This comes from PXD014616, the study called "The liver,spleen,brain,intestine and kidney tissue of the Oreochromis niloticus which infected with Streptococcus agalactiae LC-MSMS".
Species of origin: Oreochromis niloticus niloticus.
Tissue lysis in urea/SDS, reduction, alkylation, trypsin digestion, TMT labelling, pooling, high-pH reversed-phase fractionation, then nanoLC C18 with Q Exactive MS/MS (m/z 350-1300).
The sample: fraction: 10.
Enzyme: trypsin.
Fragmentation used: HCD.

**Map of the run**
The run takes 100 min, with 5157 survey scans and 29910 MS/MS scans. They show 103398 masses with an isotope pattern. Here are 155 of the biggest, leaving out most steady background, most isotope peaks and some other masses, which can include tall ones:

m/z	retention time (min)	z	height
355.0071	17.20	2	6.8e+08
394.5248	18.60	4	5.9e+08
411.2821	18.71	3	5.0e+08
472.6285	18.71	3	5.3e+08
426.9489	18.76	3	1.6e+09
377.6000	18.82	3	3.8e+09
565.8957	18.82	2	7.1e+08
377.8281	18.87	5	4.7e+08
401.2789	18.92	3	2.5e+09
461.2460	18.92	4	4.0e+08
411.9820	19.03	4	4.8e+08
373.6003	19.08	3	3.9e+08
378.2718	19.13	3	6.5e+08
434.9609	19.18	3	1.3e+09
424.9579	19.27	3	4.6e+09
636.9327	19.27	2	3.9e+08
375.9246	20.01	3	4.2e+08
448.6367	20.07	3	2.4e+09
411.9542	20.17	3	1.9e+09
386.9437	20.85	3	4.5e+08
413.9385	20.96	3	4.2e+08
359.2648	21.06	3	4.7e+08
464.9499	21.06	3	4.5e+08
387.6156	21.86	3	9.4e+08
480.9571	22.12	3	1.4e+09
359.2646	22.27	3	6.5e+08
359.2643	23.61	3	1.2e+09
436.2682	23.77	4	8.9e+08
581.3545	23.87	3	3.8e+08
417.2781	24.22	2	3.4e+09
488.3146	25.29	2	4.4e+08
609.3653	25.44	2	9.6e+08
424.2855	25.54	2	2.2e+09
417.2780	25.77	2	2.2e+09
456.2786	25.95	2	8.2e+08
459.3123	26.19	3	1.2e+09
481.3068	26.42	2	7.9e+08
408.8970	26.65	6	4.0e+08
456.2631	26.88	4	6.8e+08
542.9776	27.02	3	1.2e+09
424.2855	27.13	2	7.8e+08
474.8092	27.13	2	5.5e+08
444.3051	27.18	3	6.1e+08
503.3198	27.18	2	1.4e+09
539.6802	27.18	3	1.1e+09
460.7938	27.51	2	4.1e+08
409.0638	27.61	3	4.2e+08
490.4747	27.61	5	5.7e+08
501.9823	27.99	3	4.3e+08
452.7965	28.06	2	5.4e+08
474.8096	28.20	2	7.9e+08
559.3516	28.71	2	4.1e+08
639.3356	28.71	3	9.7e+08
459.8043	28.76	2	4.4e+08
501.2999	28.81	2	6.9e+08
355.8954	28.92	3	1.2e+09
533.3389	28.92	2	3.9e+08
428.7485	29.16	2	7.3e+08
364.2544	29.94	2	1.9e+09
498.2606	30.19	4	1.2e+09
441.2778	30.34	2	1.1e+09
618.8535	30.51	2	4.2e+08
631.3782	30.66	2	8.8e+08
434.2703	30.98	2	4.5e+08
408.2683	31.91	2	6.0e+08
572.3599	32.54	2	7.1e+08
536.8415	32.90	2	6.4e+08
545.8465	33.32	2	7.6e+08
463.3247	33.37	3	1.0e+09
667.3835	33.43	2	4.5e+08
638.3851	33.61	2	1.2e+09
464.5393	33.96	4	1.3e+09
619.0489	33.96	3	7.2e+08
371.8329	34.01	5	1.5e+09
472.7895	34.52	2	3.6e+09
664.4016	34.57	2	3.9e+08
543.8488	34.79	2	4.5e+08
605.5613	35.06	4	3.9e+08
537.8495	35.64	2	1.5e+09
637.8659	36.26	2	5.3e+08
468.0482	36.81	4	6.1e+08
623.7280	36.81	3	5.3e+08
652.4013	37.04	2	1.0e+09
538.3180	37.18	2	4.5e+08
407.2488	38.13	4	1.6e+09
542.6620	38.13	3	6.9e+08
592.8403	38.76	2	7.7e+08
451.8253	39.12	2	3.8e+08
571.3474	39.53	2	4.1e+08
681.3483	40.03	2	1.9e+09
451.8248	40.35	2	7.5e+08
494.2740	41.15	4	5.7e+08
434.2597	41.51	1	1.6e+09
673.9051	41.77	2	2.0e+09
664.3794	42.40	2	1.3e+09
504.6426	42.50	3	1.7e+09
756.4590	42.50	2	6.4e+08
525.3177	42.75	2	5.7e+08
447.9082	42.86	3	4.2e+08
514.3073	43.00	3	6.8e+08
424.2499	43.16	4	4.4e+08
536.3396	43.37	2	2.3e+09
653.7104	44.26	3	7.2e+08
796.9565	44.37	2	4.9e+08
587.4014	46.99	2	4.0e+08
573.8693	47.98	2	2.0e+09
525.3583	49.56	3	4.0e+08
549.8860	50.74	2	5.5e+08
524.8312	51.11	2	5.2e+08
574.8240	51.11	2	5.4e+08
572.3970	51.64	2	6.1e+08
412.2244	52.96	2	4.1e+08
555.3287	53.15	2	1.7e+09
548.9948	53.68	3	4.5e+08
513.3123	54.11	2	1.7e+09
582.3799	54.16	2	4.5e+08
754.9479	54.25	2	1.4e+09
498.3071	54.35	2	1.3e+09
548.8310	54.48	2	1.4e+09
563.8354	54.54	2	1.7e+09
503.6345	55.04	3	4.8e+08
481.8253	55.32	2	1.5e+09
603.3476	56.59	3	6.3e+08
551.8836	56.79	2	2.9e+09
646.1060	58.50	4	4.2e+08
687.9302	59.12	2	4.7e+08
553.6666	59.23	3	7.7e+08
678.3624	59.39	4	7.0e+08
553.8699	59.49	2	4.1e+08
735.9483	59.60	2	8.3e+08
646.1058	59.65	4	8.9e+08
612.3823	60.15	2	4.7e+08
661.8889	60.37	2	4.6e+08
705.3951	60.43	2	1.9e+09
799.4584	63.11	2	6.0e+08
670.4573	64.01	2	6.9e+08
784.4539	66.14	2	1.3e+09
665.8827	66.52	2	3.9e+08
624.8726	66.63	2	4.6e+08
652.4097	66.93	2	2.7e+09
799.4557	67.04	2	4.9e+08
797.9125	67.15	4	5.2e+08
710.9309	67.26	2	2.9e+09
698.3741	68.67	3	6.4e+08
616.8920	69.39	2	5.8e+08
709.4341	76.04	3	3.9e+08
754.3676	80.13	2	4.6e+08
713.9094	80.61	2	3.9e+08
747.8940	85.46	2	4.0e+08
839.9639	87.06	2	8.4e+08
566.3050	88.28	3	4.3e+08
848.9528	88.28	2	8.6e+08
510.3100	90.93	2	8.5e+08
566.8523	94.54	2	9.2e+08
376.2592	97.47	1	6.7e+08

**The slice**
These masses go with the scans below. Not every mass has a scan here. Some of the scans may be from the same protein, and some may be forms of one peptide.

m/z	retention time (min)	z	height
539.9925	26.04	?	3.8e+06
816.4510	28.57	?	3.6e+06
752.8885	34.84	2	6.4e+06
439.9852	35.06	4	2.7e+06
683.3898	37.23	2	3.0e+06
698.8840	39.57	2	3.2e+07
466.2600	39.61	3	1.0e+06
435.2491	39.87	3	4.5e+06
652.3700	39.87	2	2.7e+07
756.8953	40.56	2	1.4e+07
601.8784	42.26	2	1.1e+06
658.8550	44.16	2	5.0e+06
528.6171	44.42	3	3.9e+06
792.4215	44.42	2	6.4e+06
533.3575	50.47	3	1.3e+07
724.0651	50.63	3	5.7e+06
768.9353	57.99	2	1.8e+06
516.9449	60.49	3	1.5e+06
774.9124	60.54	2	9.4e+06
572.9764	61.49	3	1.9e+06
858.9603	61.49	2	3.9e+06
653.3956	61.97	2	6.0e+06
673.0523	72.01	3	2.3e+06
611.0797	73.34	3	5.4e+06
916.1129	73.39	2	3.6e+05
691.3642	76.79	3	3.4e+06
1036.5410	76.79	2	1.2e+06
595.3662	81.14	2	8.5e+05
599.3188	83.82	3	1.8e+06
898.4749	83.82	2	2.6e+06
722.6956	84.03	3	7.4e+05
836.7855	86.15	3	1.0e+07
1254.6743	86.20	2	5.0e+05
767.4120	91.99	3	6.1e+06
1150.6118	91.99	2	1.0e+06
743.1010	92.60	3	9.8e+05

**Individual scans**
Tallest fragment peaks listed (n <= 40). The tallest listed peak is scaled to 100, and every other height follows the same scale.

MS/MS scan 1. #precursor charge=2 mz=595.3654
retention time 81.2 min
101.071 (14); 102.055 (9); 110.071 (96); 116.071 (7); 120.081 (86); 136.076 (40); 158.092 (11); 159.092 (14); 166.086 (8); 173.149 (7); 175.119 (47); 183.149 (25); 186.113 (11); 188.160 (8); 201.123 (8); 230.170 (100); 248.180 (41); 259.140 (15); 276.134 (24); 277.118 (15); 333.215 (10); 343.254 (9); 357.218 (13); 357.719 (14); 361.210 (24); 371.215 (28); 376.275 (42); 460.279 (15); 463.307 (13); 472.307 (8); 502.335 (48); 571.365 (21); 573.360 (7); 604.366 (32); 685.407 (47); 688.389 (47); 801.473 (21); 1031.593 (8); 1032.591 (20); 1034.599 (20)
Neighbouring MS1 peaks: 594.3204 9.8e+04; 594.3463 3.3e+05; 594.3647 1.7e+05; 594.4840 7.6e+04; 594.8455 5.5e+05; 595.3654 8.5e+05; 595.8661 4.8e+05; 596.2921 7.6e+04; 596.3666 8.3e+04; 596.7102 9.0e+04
Peptide matches: {"(tmt)-MVLDLLTR": 0.99}
What each peak is: 175.119 y1 | 502.335 y4 | 361.210 b1 | 460.279 b2 | 573.360 b3 | 688.389 b4 | 801.473 b5 | 158.092 y1-17 | 259.140 y2-17 | 333.215 a1 | 230.170 intact tag

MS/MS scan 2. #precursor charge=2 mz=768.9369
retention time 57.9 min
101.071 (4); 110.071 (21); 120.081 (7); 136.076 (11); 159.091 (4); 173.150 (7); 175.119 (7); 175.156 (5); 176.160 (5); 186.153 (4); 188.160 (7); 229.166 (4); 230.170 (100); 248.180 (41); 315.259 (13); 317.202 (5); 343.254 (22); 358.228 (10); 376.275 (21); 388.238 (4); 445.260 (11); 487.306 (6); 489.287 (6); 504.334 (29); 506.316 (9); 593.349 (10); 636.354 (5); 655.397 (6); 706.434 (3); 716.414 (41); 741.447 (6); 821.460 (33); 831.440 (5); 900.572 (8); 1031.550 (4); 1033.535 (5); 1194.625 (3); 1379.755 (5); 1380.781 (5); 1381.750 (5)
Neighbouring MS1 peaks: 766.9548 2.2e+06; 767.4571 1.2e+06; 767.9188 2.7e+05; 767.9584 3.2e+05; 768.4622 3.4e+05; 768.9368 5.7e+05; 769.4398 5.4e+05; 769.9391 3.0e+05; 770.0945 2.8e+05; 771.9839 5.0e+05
Peptide matches: {"(tmt)-LYSLDPDQK(tmt)": 0.99}
What each peak is: 376.275 y1 | 504.334 y2 | 716.414 y4 | 831.440 y5 | 1031.550 y7 | 1194.625 y8 | 343.254 b1 | 506.316 b2 | 593.349 b3 | 706.434 b4 | 821.460 b5 | 1033.535 b7 | 487.306 y2-17 | 315.259 a1 | 101.071 immonium Q | 136.076 immonium Y | 230.170 intact tag

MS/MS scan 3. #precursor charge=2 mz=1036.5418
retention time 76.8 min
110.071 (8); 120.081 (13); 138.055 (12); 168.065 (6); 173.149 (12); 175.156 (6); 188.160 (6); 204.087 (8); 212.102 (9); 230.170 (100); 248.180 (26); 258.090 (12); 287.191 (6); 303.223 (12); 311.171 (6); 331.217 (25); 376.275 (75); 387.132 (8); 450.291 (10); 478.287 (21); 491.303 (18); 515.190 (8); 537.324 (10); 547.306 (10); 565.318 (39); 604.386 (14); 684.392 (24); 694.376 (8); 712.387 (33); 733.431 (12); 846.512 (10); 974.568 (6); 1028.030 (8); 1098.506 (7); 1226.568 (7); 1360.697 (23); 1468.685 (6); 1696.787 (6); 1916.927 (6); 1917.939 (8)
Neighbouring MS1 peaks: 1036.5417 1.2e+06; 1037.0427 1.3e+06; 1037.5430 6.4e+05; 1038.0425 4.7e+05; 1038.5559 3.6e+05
Peptide matches: {"(tmt)-TFSFPC(cam)EQLEIDK(tmt)": 0.99}
What each peak is: 376.275 y1 | 491.303 y2 | 604.386 y3 | 733.431 y4 | 846.512 y5 | 974.568 y6 | 1360.697 y9 | 331.217 b1 | 478.287 b2 | 565.318 b3 | 712.387 b4 | 1098.506 b7 | 1226.568 b8 | 1468.685 b10 | 547.306 b3-18 | 694.376 b4-18 | 303.223 a1 | 450.291 a2 | 537.324 a3 | 684.392 a4 | 1028.030 precursor-17^2+ | 258.090 int(PC(cam)) | 387.132 int(PC(cam)E) | 515.190 int(PC(cam)EQ) | 120.081 immonium F | 230.170 intact tag

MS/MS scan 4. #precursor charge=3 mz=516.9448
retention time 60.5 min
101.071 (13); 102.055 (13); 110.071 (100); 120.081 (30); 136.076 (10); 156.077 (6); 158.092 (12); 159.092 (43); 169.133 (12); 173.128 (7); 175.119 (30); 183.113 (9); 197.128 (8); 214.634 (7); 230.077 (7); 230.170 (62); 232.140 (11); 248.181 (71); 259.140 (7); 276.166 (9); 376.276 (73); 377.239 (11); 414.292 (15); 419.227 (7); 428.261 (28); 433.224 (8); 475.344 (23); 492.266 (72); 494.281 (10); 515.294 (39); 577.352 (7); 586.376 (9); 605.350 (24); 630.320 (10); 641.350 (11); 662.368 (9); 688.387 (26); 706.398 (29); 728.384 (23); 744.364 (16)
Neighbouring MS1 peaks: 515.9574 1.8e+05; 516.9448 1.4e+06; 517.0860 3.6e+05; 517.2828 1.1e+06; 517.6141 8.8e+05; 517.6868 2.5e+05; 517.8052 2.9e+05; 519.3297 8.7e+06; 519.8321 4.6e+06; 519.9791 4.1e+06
Peptide matches: {"(tmt)-FDITVNDSPVGR": 0.99}
What each peak is: 175.119 y1 | 232.140 y2 | 428.261 y4 | 214.634 y4^2+ | 515.294 y5 | 630.320 y6 | 744.364 y7 | 377.239 b1 | 492.266 b2 | 605.350 b3 | 706.398 b4 | 158.092 y1-17 | 688.387 b4-18 | 577.352 a3 | 120.081 immonium F | 230.170 intact tag

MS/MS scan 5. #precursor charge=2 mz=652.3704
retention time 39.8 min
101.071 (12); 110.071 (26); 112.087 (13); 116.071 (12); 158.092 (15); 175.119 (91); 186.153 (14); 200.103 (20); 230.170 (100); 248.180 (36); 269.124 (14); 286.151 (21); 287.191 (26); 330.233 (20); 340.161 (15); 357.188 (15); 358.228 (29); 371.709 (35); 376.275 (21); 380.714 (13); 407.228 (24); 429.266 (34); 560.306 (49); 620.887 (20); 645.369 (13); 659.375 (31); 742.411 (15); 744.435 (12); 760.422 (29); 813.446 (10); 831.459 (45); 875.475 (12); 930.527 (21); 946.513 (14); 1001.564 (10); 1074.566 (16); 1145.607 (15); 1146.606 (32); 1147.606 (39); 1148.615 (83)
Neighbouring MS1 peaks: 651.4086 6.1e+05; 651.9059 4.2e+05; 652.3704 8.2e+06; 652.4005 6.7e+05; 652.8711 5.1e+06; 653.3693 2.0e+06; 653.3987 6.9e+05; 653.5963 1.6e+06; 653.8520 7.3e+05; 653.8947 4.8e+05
Peptide matches: {"(tmt)-GAAMVTAVAQR": 0.99}
What each peak is: 175.119 y1 | 645.369 y6 | 744.435 y7 | 875.475 y8 | 946.513 y9 | 287.191 b1 | 358.228 b2 | 429.266 b3 | 560.306 b4 | 659.375 b5 | 760.422 b6 | 831.459 b7 | 930.527 b8 | 1001.564 b9 | 158.092 y1-17 | 286.151 y2-17 | 357.188 y3-17 | 742.411 b6-18 | 813.446 b7-18 | 330.233 a2 | 200.103 int(AQ) | 101.071 immonium Q | 112.087 immonium R-17 | 230.170 intact tag

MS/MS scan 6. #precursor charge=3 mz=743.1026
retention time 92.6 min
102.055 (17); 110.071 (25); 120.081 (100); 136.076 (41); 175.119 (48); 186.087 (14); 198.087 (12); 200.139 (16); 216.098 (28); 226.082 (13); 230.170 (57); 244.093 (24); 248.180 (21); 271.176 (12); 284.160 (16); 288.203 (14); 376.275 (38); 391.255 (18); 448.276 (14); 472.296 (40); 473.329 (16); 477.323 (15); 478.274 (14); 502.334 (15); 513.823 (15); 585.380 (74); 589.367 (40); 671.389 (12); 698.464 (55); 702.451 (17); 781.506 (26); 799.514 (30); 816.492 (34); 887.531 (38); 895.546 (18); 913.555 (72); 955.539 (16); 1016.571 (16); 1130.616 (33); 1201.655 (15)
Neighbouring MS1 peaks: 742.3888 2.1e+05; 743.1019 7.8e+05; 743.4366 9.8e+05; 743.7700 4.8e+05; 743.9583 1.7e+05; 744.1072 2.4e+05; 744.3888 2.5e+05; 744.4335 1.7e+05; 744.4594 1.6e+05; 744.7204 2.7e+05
Peptide matches: {"(tmt)-LEILTNLANEANISTILR": 0.99}
What each peak is: 175.119 y1 | 288.203 y2 | 502.334 y4 | 589.367 y5 | 702.451 y6 | 816.492 y7 | 887.531 y8 | 1016.571 y9 | 1130.616 y10 | 1201.655 y11 | 472.296 b2 | 585.380 b3 | 698.464 b4 | 799.514 b5 | 913.555 b6 | 271.176 y2-17 | 781.506 b5-18 | 895.546 b6-18 | 186.087 int(AN) | 198.087 int(TN-18) | 216.098 int(TN) | 226.082 int(NE-18) | 244.093 int(NE) | 102.055 immonium E | 230.170 intact tag

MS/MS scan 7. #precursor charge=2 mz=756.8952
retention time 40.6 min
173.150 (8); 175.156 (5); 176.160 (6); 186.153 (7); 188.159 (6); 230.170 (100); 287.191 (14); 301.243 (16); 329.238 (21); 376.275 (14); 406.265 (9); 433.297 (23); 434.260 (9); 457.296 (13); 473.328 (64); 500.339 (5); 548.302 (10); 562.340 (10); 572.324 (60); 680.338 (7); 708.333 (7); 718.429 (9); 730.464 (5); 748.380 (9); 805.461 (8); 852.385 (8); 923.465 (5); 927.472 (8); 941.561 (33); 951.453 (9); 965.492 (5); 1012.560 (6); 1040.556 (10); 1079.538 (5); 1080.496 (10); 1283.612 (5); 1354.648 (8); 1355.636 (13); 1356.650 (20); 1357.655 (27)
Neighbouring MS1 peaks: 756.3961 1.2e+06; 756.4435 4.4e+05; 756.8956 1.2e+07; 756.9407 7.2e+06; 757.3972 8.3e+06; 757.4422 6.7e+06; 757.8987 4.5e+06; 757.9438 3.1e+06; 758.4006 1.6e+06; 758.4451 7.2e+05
Peptide matches: {"(tmt)-GFNC(cam)SGVEGK(tmt)": 0.99}
What each peak is: 376.275 y1 | 433.297 y2 | 562.340 y3 | 718.429 y5 | 805.461 y6 | 965.492 y7 | 1079.538 y8 | 287.191 b1 | 434.260 b2 | 548.302 b3 | 708.333 b4 | 852.385 b6 | 951.453 b7 | 1080.496 b8 | 406.265 a2 | 680.338 a4 | 923.465 a7 | 748.380 precursor-17^2+ | 230.170 intact tag
Likely co-fragmented peptide: (tmt)-VQDPNSGLPK(tmt), charge 2, m/z 756.94; its peaks: 457.296 b2 | 473.328 y2 | 572.324 b3 | 730.464 y5 | 927.472 b7 | 941.561 y7 | 1040.556 b8

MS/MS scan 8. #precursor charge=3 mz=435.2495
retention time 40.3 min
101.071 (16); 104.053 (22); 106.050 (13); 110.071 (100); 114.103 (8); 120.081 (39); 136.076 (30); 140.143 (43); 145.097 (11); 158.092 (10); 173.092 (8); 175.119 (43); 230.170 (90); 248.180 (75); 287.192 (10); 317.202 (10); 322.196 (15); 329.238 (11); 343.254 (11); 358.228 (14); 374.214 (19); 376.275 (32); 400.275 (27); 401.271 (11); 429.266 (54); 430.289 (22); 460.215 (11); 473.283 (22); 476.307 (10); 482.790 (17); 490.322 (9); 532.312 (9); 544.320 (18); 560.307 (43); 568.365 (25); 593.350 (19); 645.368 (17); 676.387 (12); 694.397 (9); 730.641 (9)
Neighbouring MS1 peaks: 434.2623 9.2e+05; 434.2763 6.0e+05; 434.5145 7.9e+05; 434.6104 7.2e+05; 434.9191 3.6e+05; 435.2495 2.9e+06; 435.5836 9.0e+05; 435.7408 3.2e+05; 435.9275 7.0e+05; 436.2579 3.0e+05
Same neutral mass as scan 5, in a different charge state and at about the same time. Recurring here: scan 5's b1, b2, b3, b4, y1 and y6.
Peptide matches: {"(tmt)-GAAMVTAVAQR": 0.99}
What each peak is: 175.119 y1 | 374.214 y3 | 473.283 y4 | 544.320 y5 | 645.368 y6 | 287.192 b1 | 358.228 b2 | 429.266 b3 | 560.307 b4 | 158.092 y1-17 | 401.271 a3 | 532.312 a4 | 101.071 immonium Q | 104.053 immonium M | 230.170 intact tag

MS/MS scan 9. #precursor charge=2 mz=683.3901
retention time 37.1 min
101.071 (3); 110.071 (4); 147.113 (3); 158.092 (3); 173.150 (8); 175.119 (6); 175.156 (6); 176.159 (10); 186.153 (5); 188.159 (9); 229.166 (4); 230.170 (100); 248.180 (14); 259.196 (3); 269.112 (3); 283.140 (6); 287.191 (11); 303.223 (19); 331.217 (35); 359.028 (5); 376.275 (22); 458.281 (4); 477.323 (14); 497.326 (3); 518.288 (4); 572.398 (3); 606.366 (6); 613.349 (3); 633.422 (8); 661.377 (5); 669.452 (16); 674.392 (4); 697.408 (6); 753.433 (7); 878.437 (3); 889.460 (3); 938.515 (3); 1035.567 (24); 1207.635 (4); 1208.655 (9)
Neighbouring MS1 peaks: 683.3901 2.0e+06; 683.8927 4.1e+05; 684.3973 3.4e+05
Peptide matches: {"(tmt)-TPGQFETK(tmt)": 0.99}
What each peak is: 376.275 y1 | 477.323 y2 | 606.366 y3 | 753.433 y4 | 938.515 y6 | 1035.567 y7 | 518.288 y7^2+ | 331.217 b1 | 613.349 b4 | 889.460 b6 | 303.223 a1 | 674.392 precursor-18^2+ | 283.140 int(PGQ) | 101.071 immonium Q | 230.170 intact tag

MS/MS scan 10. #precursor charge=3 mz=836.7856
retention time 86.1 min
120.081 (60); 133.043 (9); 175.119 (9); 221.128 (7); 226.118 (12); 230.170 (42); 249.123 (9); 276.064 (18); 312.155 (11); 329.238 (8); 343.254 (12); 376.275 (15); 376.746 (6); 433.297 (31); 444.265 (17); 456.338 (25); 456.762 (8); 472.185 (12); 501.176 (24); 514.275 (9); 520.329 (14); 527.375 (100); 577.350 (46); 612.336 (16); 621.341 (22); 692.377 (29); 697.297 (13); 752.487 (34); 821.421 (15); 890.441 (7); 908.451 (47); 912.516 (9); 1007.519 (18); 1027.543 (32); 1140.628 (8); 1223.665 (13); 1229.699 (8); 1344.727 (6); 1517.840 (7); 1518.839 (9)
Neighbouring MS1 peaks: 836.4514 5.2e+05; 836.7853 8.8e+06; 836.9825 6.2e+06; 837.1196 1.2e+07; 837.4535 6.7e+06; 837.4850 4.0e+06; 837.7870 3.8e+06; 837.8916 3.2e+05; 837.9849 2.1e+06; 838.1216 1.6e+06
Peptide matches: {"(tmt)-LLAPQC(cam)DITFLVSEDGSGK(tmt)": 0.99}
What each peak is: 376.275 y1 | 433.297 y2 | 520.329 y3 | 577.350 y4 | 692.377 y5 | 821.421 y6 | 908.451 y7 | 1007.519 y8 | 343.254 b1 | 456.338 b2 | 527.375 b3 | 752.487 b5 | 912.516 b6 | 1027.543 b7 | 1140.628 b8 | 890.441 y7-18 | 1223.665 b9-18 | 221.128 int(TF-28) | 226.118 int(PQ) | 249.123 int(TF) | 276.064 int(C(cam)D) | 501.176 int(PQC(cam)D) | 120.081 immonium F | 133.043 immonium C(cam) | 230.170 intact tag

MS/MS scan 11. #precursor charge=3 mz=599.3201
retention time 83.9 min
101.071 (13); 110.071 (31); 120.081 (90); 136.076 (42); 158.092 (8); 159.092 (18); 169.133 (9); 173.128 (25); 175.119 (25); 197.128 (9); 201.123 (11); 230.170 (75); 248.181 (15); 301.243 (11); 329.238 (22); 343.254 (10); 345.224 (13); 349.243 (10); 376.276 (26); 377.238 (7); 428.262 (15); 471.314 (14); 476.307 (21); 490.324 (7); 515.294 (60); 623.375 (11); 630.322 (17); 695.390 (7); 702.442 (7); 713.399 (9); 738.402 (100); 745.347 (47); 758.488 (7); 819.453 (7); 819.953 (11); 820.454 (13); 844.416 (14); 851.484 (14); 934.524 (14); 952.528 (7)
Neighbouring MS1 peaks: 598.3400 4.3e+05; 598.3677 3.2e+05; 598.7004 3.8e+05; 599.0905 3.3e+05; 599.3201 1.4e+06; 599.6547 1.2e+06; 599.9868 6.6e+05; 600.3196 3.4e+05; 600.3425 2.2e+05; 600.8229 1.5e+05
Relative to scan 4, the neutral mass is about 247.13 Da heavier. The peaks in common include scan 4's y1, y4, y5 and y6.
Peptide matches: {"(tmt)-VFFDITVN(deam)DSPVGR": 0.99}
What each peak is: 175.119 y1 | 428.262 y4 | 515.294 y5 | 630.322 y6 | 745.347 y7 | 844.416 y8 | 329.238 b1 | 476.307 b2 | 623.375 b3 | 738.402 b4 | 851.484 b5 | 952.528 b6 | 158.092 y1-17 | 934.524 b6-18 | 301.243 a1 | 169.133 int(PV-28) | 173.128 int(TV-28) | 197.128 int(PV) | 201.123 int(TV) | 120.081 immonium F | 230.170 intact tag

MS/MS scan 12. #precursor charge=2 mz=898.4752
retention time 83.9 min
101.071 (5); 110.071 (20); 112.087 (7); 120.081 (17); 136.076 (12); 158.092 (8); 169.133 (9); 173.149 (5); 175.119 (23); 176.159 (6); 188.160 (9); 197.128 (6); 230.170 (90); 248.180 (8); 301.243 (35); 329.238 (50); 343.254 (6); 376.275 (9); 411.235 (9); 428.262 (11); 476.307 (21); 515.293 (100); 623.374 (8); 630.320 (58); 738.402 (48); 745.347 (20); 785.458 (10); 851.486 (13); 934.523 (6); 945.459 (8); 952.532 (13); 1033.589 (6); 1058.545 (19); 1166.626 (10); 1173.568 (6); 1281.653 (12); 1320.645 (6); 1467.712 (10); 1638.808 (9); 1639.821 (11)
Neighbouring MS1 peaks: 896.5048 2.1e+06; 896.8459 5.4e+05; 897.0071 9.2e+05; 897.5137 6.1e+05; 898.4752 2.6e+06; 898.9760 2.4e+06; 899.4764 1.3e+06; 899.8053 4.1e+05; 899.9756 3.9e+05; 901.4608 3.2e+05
Same neutral mass as scan 11, at another charge and at about the same time. Shared peaks include that scan's b4, b5, b6, y1, y4, y5, y6 and y7.
Peptide matches: {"(tmt)-VFFDITVN(deam)DSPVGR": 0.99}
What each peak is: 175.119 y1 | 428.262 y4 | 515.293 y5 | 630.320 y6 | 745.347 y7 | 945.459 y9 | 1058.545 y10 | 1173.568 y11 | 1320.645 y12 | 1467.712 y13 | 329.238 b1 | 476.307 b2 | 623.374 b3 | 738.402 b4 | 851.486 b5 | 952.532 b6 | 1166.626 b8 | 1281.653 b9 | 158.092 y1-17 | 411.235 y4-17 | 934.523 b6-18 | 1033.589 b7-18 | 301.243 a1 | 169.133 int(PV-28) | 197.128 int(PV) | 112.087 immonium R-17 | 120.081 immonium F | 230.170 intact tag

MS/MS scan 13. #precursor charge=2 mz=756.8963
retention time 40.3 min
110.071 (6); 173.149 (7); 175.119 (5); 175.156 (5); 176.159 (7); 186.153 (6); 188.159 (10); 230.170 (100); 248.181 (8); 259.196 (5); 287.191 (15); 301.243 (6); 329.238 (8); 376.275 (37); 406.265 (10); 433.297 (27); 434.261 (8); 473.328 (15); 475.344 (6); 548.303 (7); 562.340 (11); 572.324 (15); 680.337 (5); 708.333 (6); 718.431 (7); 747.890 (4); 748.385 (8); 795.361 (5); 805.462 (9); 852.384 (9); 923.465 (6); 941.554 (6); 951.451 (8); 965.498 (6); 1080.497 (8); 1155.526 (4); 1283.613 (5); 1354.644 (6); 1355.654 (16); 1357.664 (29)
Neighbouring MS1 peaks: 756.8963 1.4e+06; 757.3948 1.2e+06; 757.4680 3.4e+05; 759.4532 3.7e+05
Same precursor as scan 7 and at about the same time. Shared peaks include that scan's b7, b8, y1, y2, y3, y5, y6 and y7.
Peptide matches: {"(tmt)-GFNC(cam)SGVEGK(tmt)": 0.99}
What each peak is: 376.275 y1 | 433.297 y2 | 562.340 y3 | 718.431 y5 | 805.462 y6 | 965.498 y7 | 287.191 b1 | 434.261 b2 | 548.303 b3 | 708.333 b4 | 795.361 b5 | 852.384 b6 | 951.451 b7 | 1080.497 b8 | 259.196 a1 | 406.265 a2 | 680.337 a4 | 923.465 a7 | 747.890 precursor-18^2+ | 748.385 precursor-17^2+ | 230.170 intact tag

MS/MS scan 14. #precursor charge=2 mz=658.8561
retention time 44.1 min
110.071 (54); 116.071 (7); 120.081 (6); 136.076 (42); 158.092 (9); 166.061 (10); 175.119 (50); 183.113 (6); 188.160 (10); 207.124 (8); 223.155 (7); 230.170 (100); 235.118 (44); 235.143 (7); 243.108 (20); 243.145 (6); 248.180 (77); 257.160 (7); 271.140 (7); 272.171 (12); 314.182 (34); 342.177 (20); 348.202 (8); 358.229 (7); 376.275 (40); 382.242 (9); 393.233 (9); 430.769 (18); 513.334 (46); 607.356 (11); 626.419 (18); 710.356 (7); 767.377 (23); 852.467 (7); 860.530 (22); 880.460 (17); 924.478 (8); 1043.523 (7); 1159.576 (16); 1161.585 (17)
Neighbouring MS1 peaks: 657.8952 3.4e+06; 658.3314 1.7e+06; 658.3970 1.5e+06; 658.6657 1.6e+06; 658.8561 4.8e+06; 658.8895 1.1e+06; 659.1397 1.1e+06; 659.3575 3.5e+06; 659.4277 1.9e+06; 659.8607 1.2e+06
Peptide matches: {"(tmt)-YSTEGIYVR": 0.99}
What each peak is: 175.119 y1 | 607.356 y5 | 924.478 y8 | 393.233 b1 | 710.356 b4 | 767.377 b5 | 880.460 b6 | 1043.523 b7 | 158.092 y1-17 | 257.160 y2-17 | 852.467 a6 | 136.076 immonium Y | 230.170 intact tag

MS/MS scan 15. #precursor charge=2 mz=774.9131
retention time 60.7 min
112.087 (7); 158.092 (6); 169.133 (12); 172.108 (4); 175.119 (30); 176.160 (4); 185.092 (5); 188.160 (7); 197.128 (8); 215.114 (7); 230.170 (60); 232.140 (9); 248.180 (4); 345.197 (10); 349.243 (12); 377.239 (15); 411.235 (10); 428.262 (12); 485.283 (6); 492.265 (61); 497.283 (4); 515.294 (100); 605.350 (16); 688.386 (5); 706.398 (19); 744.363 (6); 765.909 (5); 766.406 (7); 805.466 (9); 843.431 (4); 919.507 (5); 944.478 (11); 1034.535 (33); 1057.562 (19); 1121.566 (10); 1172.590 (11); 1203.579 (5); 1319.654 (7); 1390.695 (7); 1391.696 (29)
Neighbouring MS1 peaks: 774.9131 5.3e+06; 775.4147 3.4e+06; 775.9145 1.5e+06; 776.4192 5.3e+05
Same neutral mass as scan 4, at another charge and at about the same time. Shared peaks include scan 4's b2, b3, b4, y1, y2, y4, y5 and y7.
Peptide matches: {"(tmt)-FDITVNDSPVGR": 0.99}
What each peak is: 175.119 y1 | 232.140 y2 | 428.262 y4 | 515.294 y5 | 744.363 y7 | 843.431 y8 | 944.478 y9 | 1057.562 y10 | 1172.590 y11 | 377.239 b1 | 492.265 b2 | 605.350 b3 | 706.398 b4 | 805.466 b5 | 919.507 b6 | 1034.535 b7 | 1121.566 b8 | 158.092 y1-17 | 215.114 y2-17 | 411.235 y4-17 | 497.283 y5-18 | 688.386 b4-18 | 349.243 a1 | 765.909 precursor-18^2+ | 766.406 precursor-17^2+ | 169.133 int(PV-28) | 185.092 int(SP) | 197.128 int(PV) | 112.087 immonium R-17 | 230.170 intact tag

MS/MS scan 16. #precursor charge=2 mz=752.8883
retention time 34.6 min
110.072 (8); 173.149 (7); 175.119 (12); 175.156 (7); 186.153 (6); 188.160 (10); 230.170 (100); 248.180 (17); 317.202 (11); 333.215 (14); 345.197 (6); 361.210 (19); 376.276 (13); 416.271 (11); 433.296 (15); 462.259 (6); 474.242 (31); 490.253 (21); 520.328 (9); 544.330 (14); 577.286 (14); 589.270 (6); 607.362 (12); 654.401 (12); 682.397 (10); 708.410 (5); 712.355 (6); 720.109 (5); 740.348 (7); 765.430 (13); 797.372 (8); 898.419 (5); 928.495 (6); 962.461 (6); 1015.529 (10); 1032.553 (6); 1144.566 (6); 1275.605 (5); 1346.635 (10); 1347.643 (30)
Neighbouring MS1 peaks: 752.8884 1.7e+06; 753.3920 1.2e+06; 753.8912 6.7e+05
Peptide matches: {"(tmt)-MESYGTSSGK(tmt)": 0.99}
What each peak is: 376.276 y1 | 433.296 y2 | 520.328 y3 | 607.362 y4 | 708.410 y5 | 765.430 y6 | 928.495 y7 | 1015.529 y8 | 1144.566 y9 | 361.210 b1 | 490.253 b2 | 577.286 b3 | 740.348 b4 | 797.372 b5 | 898.419 b6 | 416.271 y2-17 | 333.215 a1 | 462.259 a2 | 712.355 a4 | 230.170 intact tag

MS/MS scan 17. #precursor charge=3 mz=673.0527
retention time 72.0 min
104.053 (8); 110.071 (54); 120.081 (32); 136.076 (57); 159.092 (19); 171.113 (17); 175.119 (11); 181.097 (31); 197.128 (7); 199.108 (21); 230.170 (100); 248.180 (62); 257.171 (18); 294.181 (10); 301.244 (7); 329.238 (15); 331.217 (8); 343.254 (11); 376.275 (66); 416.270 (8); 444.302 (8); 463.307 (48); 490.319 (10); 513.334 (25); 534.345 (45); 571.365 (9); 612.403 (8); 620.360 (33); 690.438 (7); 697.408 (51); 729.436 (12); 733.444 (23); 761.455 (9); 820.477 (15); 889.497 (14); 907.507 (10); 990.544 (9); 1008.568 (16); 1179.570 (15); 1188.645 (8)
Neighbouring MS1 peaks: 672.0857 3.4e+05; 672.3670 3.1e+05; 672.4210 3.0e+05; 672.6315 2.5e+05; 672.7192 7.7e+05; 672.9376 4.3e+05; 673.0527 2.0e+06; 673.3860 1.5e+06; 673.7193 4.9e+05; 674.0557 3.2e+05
Peptide matches: {"(tmt)-VSFGLSSTPTIYASK(tmt) via the M+1 peak": 0.90}
What each peak is: 376.275 y1 | 463.307 y2 | 534.345 y3 | 697.408 y4 | 329.238 b1 | 416.270 b2 | 620.360 b4 | 733.444 b5 | 820.477 b6 | 907.507 b7 | 889.497 b7-18 | 990.544 b8-18 | 1188.645 b10-18 | 301.244 a1 | 1008.568 precursor^2+ | 171.113 int(GL) | 181.097 int(TP-18) | 199.108 int(TP) | 120.081 immonium F | 136.076 immonium Y | 230.170 intact tag

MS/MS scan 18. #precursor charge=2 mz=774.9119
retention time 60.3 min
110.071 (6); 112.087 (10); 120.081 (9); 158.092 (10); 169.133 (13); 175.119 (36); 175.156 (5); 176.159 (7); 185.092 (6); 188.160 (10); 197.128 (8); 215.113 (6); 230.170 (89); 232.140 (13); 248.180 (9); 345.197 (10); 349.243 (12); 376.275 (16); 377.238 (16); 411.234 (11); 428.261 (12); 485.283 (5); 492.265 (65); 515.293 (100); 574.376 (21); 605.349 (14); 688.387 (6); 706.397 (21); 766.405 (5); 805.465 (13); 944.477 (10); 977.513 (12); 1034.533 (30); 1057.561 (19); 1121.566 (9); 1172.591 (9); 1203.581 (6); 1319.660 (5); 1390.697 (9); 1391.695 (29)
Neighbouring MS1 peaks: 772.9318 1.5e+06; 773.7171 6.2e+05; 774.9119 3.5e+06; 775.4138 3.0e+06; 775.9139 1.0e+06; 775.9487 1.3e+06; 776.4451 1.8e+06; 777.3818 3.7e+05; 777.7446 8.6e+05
Same precursor as scan 15 and at about the same time. The peaks in common include that scan's b8, y1, y2, y4, y5, y9, y10 and y11.
Peptide matches: {"(tmt)-FDITVNDSPVGR": 0.99}
What each peak is: 175.119 y1 | 232.140 y2 | 428.261 y4 | 515.293 y5 | 944.477 y9 | 1057.561 y10 | 1172.591 y11 | 377.238 b1 | 492.265 b2 | 605.349 b3 | 706.397 b4 | 805.465 b5 | 1034.533 b7 | 1121.566 b8 | 158.092 y1-17 | 215.113 y2-17 | 411.234 y4-17 | 688.387 b4-18 | 349.243 a1 | 766.405 precursor-17^2+ | 169.133 int(PV-28) | 185.092 int(SP) | 197.128 int(PV) | 112.087 immonium R-17 | 120.081 immonium F | 230.170 intact tag

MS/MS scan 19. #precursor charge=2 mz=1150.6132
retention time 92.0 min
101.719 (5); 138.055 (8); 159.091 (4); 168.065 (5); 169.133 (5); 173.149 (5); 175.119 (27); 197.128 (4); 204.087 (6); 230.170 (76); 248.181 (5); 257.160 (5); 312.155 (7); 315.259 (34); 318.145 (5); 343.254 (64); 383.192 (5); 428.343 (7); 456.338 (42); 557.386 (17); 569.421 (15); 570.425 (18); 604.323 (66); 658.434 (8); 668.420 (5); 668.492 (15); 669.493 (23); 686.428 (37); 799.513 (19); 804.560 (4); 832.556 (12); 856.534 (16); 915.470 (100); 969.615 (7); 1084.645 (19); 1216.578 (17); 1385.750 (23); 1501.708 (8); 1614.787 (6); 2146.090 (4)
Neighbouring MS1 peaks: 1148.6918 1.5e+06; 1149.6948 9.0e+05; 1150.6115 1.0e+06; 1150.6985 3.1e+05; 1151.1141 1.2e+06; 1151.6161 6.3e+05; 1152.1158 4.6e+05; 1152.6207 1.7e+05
Peptide matches: {"(tmt)-ILTELGLDWDPVDAC(cam)VVR": 0.99}
What each peak is: 175.119 y1 | 604.323 y5 | 915.470 y8 | 1216.578 y10 | 1501.708 y13 | 1614.787 y14 | 343.254 b1 | 456.338 b2 | 557.386 b3 | 686.428 b4 | 799.513 b5 | 856.534 b6 | 969.615 b7 | 1084.645 b8 | 1385.750 b10 | 257.160 y2-17 | 668.420 b4-18 | 315.259 a1 | 428.343 a2 | 658.434 a4 | 169.133 int(PV-28) | 197.128 int(PV) | 312.155 int(DPV) | 383.192 int(PVDA) | 159.091 immonium W | 230.170 intact tag

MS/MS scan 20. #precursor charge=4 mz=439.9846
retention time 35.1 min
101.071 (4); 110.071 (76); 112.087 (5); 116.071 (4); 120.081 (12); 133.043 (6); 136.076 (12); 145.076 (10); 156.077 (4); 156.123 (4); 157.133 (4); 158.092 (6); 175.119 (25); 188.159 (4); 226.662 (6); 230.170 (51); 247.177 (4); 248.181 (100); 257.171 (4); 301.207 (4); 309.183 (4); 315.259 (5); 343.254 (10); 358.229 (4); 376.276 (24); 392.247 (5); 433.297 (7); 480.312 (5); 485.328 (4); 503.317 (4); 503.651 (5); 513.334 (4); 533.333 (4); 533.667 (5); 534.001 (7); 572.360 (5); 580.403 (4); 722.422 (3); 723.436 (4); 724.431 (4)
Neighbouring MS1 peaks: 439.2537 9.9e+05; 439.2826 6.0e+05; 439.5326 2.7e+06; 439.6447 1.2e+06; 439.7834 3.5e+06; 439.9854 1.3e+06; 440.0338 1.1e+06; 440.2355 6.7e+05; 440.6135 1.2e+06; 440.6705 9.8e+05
Peptide matches: {"(tmt)-LHC(cam)QFDVDHK(tmt)": 0.35}
What each peak is: 376.276 y1 | 513.334 y2 | 257.171 y2^2+ | 343.254 b1 | 480.312 b2 | 315.259 a1 | 101.071 immonium Q | 110.071 immonium H | 120.081 immonium F | 133.043 immonium C(cam) | 230.170 intact tag

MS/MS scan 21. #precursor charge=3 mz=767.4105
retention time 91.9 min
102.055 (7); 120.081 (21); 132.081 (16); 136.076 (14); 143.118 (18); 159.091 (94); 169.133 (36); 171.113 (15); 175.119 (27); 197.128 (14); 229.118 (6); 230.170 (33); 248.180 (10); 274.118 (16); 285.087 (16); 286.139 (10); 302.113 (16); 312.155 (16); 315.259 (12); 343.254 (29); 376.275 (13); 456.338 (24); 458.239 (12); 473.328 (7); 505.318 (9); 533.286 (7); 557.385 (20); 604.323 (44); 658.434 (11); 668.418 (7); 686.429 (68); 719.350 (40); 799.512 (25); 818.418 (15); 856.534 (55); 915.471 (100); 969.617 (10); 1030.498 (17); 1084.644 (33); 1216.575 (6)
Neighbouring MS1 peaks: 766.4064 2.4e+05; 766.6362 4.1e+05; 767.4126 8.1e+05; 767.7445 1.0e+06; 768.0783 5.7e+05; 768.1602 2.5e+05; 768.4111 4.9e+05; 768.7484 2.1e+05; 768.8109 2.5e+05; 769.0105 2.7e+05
Same neutral mass as scan 19, at another charge and at about the same time. Recurring here: scan 19's b5, b6, b7, b8, y1, y5, y8 and y10.
Peptide matches: {"(tmt)-ILTELGLDWDPVDAC(cam)VVR": 0.99}
What each peak is: 175.119 y1 | 533.286 y4 | 604.323 y5 | 719.350 y6 | 818.418 y7 | 915.471 y8 | 458.239 y8^2+ | 1030.498 y9 | 1216.575 y10 | 343.254 b1 | 456.338 b2 | 557.385 b3 | 686.429 b4 | 799.512 b5 | 856.534 b6 | 969.617 b7 | 1084.644 b8 | 668.418 b4-18 | 315.259 a1 | 658.434 a4 | 143.118 int(LG-28) | 169.133 int(PV-28) | 171.113 int(LG) | 197.128 int(PV) | 229.118 int(LD) | 274.118 int(DW-28) | 286.139 int(GLD) | 302.113 int(DW) | 312.155 int(DPV) | 102.055 immonium E | 159.091 immonium W | 230.170 intact tag

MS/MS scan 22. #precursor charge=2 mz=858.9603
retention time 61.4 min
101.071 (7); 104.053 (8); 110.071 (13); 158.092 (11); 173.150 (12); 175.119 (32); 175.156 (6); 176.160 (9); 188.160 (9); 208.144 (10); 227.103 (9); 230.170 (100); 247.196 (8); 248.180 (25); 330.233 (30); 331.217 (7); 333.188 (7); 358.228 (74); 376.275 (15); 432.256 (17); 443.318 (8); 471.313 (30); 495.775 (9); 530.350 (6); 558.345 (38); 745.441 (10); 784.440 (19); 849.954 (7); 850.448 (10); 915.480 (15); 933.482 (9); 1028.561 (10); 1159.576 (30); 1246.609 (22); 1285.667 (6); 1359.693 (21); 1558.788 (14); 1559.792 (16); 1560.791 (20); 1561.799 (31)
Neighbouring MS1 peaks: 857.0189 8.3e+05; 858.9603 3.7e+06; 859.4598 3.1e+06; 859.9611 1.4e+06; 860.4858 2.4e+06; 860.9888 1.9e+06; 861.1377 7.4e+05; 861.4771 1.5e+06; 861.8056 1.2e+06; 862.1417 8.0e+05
Peptide matches: {"(tmt)-QLSPEMLQEVSAR": 0.99}
What each peak is: 175.119 y1 | 333.188 y3 | 432.256 y4 | 933.482 y8 | 1159.576 y10 | 1246.609 y11 | 1359.693 y12 | 358.228 b1 | 471.313 b2 | 558.345 b3 | 784.440 b5 | 915.480 b6 | 1028.561 b7 | 1285.667 b9 | 158.092 y1-17 | 330.233 a1 | 443.318 a2 | 530.350 a3 | 849.954 precursor-18^2+ | 850.448 precursor-17^2+ | 227.103 int(PE) | 101.071 immonium Q | 104.053 immonium M | 230.170 intact tag

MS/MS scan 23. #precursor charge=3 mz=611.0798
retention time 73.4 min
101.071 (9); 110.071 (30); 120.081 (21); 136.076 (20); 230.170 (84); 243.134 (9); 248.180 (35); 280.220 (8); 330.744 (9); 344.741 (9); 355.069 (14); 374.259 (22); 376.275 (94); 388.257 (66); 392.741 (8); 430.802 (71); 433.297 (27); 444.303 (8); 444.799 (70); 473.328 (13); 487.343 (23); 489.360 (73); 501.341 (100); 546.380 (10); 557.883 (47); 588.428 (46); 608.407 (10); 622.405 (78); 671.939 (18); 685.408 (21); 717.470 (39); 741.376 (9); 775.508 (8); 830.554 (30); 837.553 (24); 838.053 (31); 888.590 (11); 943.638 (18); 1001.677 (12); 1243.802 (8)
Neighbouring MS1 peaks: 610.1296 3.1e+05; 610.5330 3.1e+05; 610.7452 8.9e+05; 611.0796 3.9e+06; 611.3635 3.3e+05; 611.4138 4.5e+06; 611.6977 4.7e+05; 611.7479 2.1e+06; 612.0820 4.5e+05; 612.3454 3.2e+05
Peptide matches: {"(tmt)-K(tmt)TSILLEVLK(tmt)": 0.99}
What each peak is: 376.275 y1 | 489.360 y2 | 588.428 y3 | 717.470 y4 | 830.554 y5 | 943.638 y6 | 344.741 b2^2+ | 775.508 b3 | 388.257 b3^2+ | 888.590 b4 | 444.799 b4^2+ | 1001.677 b5 | 501.341 b5^2+ | 557.883 b6^2+ | 1243.802 b7 | 622.405 b7^2+ | 671.939 b8^2+ | 243.134 int(LE) | 230.170 intact tag

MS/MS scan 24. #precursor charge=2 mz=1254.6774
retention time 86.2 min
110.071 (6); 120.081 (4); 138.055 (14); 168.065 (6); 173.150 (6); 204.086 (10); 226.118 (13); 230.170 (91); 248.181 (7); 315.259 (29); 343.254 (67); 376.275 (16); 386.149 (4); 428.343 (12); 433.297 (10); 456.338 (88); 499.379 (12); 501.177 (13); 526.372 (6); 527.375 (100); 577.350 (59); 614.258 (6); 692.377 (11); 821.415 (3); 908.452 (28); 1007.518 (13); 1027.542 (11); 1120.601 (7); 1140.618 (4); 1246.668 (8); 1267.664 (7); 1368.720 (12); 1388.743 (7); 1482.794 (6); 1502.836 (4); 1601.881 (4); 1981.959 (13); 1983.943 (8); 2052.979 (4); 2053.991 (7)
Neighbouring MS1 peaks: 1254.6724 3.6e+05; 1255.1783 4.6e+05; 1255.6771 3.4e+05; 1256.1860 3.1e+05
Same neutral mass as scan 10, at another charge and at about the same time. The peaks in common include scan 10's b8, y1, y2, y4, y5, y6, y7 and y8.
Peptide matches: {"(tmt)-LLAPQC(cam)DITFLVSEDGSGK(tmt)": 0.99}
What each peak is: 376.275 y1 | 433.297 y2 | 577.350 y4 | 692.377 y5 | 821.415 y6 | 908.452 y7 | 1007.518 y8 | 1120.601 y9 | 1267.664 y10 | 1368.720 y11 | 1981.959 y16 | 343.254 b1 | 456.338 b2 | 527.375 b3 | 1027.542 b7 | 1140.618 b8 | 1388.743 b10 | 315.259 a1 | 428.343 a2 | 499.379 a3 | 226.118 int(PQ) | 386.149 int(PQC(cam)) | 501.177 int(PQC(cam)D) | 614.258 int(PQC(cam)DI) | 120.081 immonium F | 230.170 intact tag

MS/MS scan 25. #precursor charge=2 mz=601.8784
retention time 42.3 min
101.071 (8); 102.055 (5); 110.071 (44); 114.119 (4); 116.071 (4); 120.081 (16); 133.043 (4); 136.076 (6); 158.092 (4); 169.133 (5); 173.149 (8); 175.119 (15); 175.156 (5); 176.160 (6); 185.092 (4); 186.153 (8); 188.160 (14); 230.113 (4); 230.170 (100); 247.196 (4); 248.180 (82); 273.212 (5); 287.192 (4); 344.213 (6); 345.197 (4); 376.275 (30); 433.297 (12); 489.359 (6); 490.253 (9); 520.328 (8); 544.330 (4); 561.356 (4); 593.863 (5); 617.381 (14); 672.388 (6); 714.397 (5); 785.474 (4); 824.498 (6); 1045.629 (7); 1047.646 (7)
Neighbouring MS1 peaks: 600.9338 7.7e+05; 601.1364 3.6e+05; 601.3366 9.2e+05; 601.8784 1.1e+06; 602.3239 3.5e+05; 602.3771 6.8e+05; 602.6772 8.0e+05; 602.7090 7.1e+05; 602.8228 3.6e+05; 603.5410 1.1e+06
Peptide matches: {"(tmt)-GAGIGELK(tmt)": 0.25, "(tmt)-GGAALDLK(tmt)": 0.10}
More than one peptide fits the precursor and some of the fragments.
What each peak is (best match): 376.275 y1 | 489.359 y2 | 287.192 b1 | 714.397 b6 | 102.055 immonium E | 230.170 intact tag

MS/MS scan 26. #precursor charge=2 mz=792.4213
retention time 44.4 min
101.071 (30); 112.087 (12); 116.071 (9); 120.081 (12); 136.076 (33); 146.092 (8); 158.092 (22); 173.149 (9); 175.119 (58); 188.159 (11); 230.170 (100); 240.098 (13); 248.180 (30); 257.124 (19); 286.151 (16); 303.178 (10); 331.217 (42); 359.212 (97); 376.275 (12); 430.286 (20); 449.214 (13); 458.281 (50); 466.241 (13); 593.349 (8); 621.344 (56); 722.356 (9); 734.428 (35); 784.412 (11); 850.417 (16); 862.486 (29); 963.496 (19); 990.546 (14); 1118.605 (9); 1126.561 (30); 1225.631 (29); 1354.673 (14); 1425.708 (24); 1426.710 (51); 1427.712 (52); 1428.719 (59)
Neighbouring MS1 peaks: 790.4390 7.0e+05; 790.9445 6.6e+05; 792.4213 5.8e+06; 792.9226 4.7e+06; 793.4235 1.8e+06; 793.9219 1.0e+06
Peptide matches: {"(tmt)-EVYLQQQYGAR": 0.99}
What each peak is: 175.119 y1 | 303.178 y3 | 466.241 y4 | 722.356 y6 | 850.417 y7 | 963.496 y8 | 1126.561 y9 | 1225.631 y10 | 359.212 b1 | 458.281 b2 | 621.344 b3 | 734.428 b4 | 862.486 b5 | 990.546 b6 | 1118.605 b7 | 158.092 y1-17 | 286.151 y3-17 | 449.214 y4-17 | 331.217 a1 | 430.286 a2 | 593.349 a3 | 257.124 int(QQ) | 101.071 immonium Q | 112.087 immonium R-17 | 136.076 immonium Y | 230.170 intact tag

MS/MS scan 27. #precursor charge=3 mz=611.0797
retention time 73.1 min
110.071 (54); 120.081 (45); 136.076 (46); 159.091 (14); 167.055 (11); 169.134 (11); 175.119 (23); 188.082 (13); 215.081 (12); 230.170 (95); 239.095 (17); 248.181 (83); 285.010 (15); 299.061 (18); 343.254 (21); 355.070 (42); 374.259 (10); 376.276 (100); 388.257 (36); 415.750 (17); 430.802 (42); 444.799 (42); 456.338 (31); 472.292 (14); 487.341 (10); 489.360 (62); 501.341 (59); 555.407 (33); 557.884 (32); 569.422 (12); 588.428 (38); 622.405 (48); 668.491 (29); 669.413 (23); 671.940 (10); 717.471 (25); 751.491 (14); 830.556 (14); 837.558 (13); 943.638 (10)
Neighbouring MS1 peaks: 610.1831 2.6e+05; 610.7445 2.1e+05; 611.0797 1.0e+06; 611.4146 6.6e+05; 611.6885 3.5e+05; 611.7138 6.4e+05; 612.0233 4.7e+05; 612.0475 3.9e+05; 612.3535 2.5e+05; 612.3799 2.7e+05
Same precursor as scan 23 and at about the same time. The peaks in common include scan 23's b7^2+, b8^2+, y1, y2, y3, y4, y5 and y6.
Peptide matches: {"(tmt)-K(tmt)TSILLEVLK(tmt)": 0.99}
What each peak is: 376.276 y1 | 489.360 y2 | 588.428 y3 | 717.471 y4 | 830.556 y5 | 943.638 y6 | 388.257 b3^2+ | 444.799 b4^2+ | 501.341 b5^2+ | 557.884 b6^2+ | 622.405 b7^2+ | 671.940 b8^2+ | 230.170 intact tag

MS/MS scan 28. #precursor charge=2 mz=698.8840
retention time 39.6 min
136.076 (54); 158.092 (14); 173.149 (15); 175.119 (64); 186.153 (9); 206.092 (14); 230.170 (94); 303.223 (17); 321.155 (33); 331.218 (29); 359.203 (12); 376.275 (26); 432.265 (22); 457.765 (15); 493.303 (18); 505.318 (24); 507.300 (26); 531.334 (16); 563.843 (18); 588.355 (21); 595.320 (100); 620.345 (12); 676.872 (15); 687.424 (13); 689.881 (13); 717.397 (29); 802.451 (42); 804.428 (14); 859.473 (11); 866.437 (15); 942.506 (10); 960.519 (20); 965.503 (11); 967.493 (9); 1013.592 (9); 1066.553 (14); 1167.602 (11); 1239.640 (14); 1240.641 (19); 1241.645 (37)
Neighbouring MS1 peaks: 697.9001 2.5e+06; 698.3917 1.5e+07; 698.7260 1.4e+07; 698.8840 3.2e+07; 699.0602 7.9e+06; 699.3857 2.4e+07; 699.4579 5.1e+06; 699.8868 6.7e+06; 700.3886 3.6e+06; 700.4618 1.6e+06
Peptide matches: {"(tmt)-TTVGVDGTVYR": 0.99}
What each peak is: 175.119 y1 | 595.320 y5 | 866.437 y8 | 965.503 y9 | 1066.553 y10 | 331.218 b1 | 432.265 b2 | 531.334 b3 | 588.355 b4 | 687.424 b5 | 802.451 b6 | 859.473 b7 | 960.519 b8 | 158.092 y1-17 | 321.155 y2-17 | 942.506 b8-18 | 303.223 a1 | 689.881 precursor-18^2+ | 136.076 immonium Y | 230.170 intact tag

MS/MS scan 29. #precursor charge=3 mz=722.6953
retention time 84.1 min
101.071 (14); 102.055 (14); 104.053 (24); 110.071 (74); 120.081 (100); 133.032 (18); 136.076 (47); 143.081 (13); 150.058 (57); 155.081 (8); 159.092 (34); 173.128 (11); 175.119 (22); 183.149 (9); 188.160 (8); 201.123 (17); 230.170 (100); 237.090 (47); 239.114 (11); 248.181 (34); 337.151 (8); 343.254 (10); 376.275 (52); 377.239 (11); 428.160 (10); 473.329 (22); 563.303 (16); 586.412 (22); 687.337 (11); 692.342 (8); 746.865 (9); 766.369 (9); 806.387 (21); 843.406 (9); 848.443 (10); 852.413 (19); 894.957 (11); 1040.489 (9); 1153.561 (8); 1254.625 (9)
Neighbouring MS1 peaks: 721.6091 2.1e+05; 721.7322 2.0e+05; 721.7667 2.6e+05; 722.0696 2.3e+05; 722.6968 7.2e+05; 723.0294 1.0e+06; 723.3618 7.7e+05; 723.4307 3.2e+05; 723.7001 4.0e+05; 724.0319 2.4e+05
Peptide matches: {"(tmt)-FADENFSLTHTGPGILSM": 0.99}
What each peak is: 150.058 y1 | 237.090 y2 | 377.239 b1 | 563.303 b3 | 692.342 b4 | 806.387 b5 | 1040.489 b7 | 1153.561 b8 | 1254.625 b9 | 746.865 b11^2+ | 852.413 b14^2+ | 687.337 b10-18^2+ | 766.369 b12-18^2+ | 843.406 b14-18^2+ | 155.081 int(GP) | 173.128 int(SL-28) | 201.123 int(SL) | 239.114 int(TH) | 102.055 immonium E | 104.053 immonium M | 110.071 immonium H | 120.081 immonium F | 230.170 intact tag

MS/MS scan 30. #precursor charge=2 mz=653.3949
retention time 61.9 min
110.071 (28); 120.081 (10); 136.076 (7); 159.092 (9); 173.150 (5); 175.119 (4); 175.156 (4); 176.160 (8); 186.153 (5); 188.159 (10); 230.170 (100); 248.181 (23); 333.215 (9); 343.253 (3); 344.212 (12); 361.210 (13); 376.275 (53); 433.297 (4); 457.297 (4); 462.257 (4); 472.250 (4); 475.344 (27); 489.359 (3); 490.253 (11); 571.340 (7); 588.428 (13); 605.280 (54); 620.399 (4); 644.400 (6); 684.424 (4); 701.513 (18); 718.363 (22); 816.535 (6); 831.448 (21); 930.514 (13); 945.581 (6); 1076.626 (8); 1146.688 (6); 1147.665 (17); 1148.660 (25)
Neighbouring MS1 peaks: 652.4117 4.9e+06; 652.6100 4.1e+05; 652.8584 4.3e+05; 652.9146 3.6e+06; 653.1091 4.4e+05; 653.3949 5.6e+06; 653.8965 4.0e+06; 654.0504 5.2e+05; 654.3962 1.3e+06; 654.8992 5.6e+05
Peptide matches: {"(tmt)-MEDLIVK(tmt)": 0.99}
What each peak is: 376.275 y1 | 475.344 y2 | 588.428 y3 | 701.513 y4 | 816.535 y5 | 945.581 y6 | 361.210 b1 | 490.253 b2 | 605.280 b3 | 718.363 b4 | 831.448 b5 | 930.514 b6 | 333.215 a1 | 462.257 a2 | 230.170 intact tag

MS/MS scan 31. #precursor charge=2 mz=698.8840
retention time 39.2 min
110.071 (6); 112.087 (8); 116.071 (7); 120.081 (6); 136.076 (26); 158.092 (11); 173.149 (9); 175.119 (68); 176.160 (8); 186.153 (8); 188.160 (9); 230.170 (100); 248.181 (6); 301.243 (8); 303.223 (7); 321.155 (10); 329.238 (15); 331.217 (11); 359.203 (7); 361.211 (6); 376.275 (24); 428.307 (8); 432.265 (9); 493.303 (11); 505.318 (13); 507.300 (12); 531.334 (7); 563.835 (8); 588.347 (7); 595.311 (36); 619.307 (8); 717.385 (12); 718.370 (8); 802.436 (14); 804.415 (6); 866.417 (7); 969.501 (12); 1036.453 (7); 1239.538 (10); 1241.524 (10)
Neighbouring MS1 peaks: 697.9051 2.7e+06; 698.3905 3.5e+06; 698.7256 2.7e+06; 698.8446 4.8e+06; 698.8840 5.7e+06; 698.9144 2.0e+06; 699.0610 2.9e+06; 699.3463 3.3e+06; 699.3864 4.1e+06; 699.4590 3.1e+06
The same precursor as scan 28 and at about the same time. Recurring here: that scan's b1, b2, b3 and y1.
Peptide matches: {"(tmt)-TTVGVDGTVYR": 0.99}
What each peak is: 175.119 y1 | 331.217 b1 | 432.265 b2 | 531.334 b3 | 158.092 y1-17 | 321.155 y2-17 | 303.223 a1 | 112.087 immonium R-17 | 136.076 immonium Y | 230.170 intact tag

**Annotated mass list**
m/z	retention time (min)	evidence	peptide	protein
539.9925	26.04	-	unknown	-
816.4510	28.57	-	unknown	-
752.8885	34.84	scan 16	(tmt)-MESYGTSSGK(tmt)	ppiaa
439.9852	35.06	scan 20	(tmt)-LHC(cam)QFDVDHK(tmt) (only a guess)	dhrs13b.2, if the peptide is right
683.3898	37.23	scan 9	(tmt)-TPGQFETK(tmt)	Phosphotransferase (I3KL21)
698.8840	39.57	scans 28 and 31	(tmt)-TTVGVDGTVYR	Phosphotransferase (I3KL21)
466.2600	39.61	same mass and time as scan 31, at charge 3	(tmt)-TTVGVDGTVYR	Phosphotransferase (I3KL21)
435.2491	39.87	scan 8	(tmt)-GAAMVTAVAQR	Phosphotransferase (I3KL21)
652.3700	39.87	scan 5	(tmt)-GAAMVTAVAQR	Phosphotransferase (I3KL21)
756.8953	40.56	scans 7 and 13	(tmt)-GFNC(cam)SGVEGK(tmt)	Phosphotransferase (I3KL21)
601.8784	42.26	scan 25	(tmt)-GAGIGELK(tmt) (only a guess)	-
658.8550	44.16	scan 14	(tmt)-YSTEGIYVR	dhrs13b.2
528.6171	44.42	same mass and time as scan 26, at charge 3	(tmt)-EVYLQQQYGAR	HNRNPAB
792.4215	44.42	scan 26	(tmt)-EVYLQQQYGAR	HNRNPAB
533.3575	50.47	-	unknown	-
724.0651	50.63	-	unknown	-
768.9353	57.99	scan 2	(tmt)-LYSLDPDQK(tmt)	AP3B1
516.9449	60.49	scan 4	(tmt)-FDITVNDSPVGR	ppiaa
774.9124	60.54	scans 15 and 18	(tmt)-FDITVNDSPVGR	ppiaa
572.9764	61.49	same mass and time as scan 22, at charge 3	(tmt)-QLSPEMLQEVSAR	Phosphotransferase (I3KL21)
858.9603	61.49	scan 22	(tmt)-QLSPEMLQEVSAR	Phosphotransferase (I3KL21)
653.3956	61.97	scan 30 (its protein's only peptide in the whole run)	(tmt)-MEDLIVK(tmt)	ACAT1 (rests on one peptide)
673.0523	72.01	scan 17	(tmt)-VSFGLSSTPTIYASK(tmt) via the M+1 peak	-
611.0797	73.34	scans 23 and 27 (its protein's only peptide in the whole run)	(tmt)-K(tmt)TSILLEVLK(tmt)	NACHT domain-containing protein (A0A669EJA0) (rests on one peptide)
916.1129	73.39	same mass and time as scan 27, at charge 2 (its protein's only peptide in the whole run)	(tmt)-K(tmt)TSILLEVLK(tmt)	NACHT domain-containing protein (A0A669EJA0) (rests on one peptide)
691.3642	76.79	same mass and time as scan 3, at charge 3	(tmt)-TFSFPC(cam)EQLEIDK(tmt)	Phosphotransferase (I3KL21)
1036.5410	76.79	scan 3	(tmt)-TFSFPC(cam)EQLEIDK(tmt)	Phosphotransferase (I3KL21)
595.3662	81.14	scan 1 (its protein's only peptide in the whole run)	(tmt)-MVLDLLTR	EML3 (rests on one peptide)
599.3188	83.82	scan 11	(tmt)-VFFDITVN(deam)DSPVGR	ppiaa
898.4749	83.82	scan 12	(tmt)-VFFDITVN(deam)DSPVGR	ppiaa
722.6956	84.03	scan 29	(tmt)-FADENFSLTHTGPGILSM	ppiaa
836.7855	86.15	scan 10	(tmt)-LLAPQC(cam)DITFLVSEDGSGK(tmt)	Phosphotransferase (I3KL21)
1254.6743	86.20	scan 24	(tmt)-LLAPQC(cam)DITFLVSEDGSGK(tmt)	Phosphotransferase (I3KL21)
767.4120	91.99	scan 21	(tmt)-ILTELGLDWDPVDAC(cam)VVR	Phosphotransferase (I3KL21)
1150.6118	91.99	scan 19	(tmt)-ILTELGLDWDPVDAC(cam)VVR	Phosphotransferase (I3KL21)
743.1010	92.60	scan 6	(tmt)-LEILTNLANEANISTILR	AP3B1

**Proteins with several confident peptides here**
- Scans 2 and 6: 2 peptides of AP-3 complex subunit beta (AP3B1, I3KEB5). These scans cover residues 194-202 and 405-422 of its 1176 residues.
- Scans 3, 5, 7, 8, 9, 10, 13, 19, 21, 22, 24, 28 and 31: 8 peptides of Phosphotransferase (LOC100690676, I3KL21). These scans cover residues 25-37, 132-144, 153-162, 301-308, 323-340, 376-386 and 399-428 of its 446 residues.
- Scans 4, 11, 12, 15, 16, 18 and 29: 4 peptides of Peptidyl-prolyl cis-trans isomerase (ppiaa, I3IW09). These scans cover residues 6-19, 83-100 and 142-151 of its 164 residues.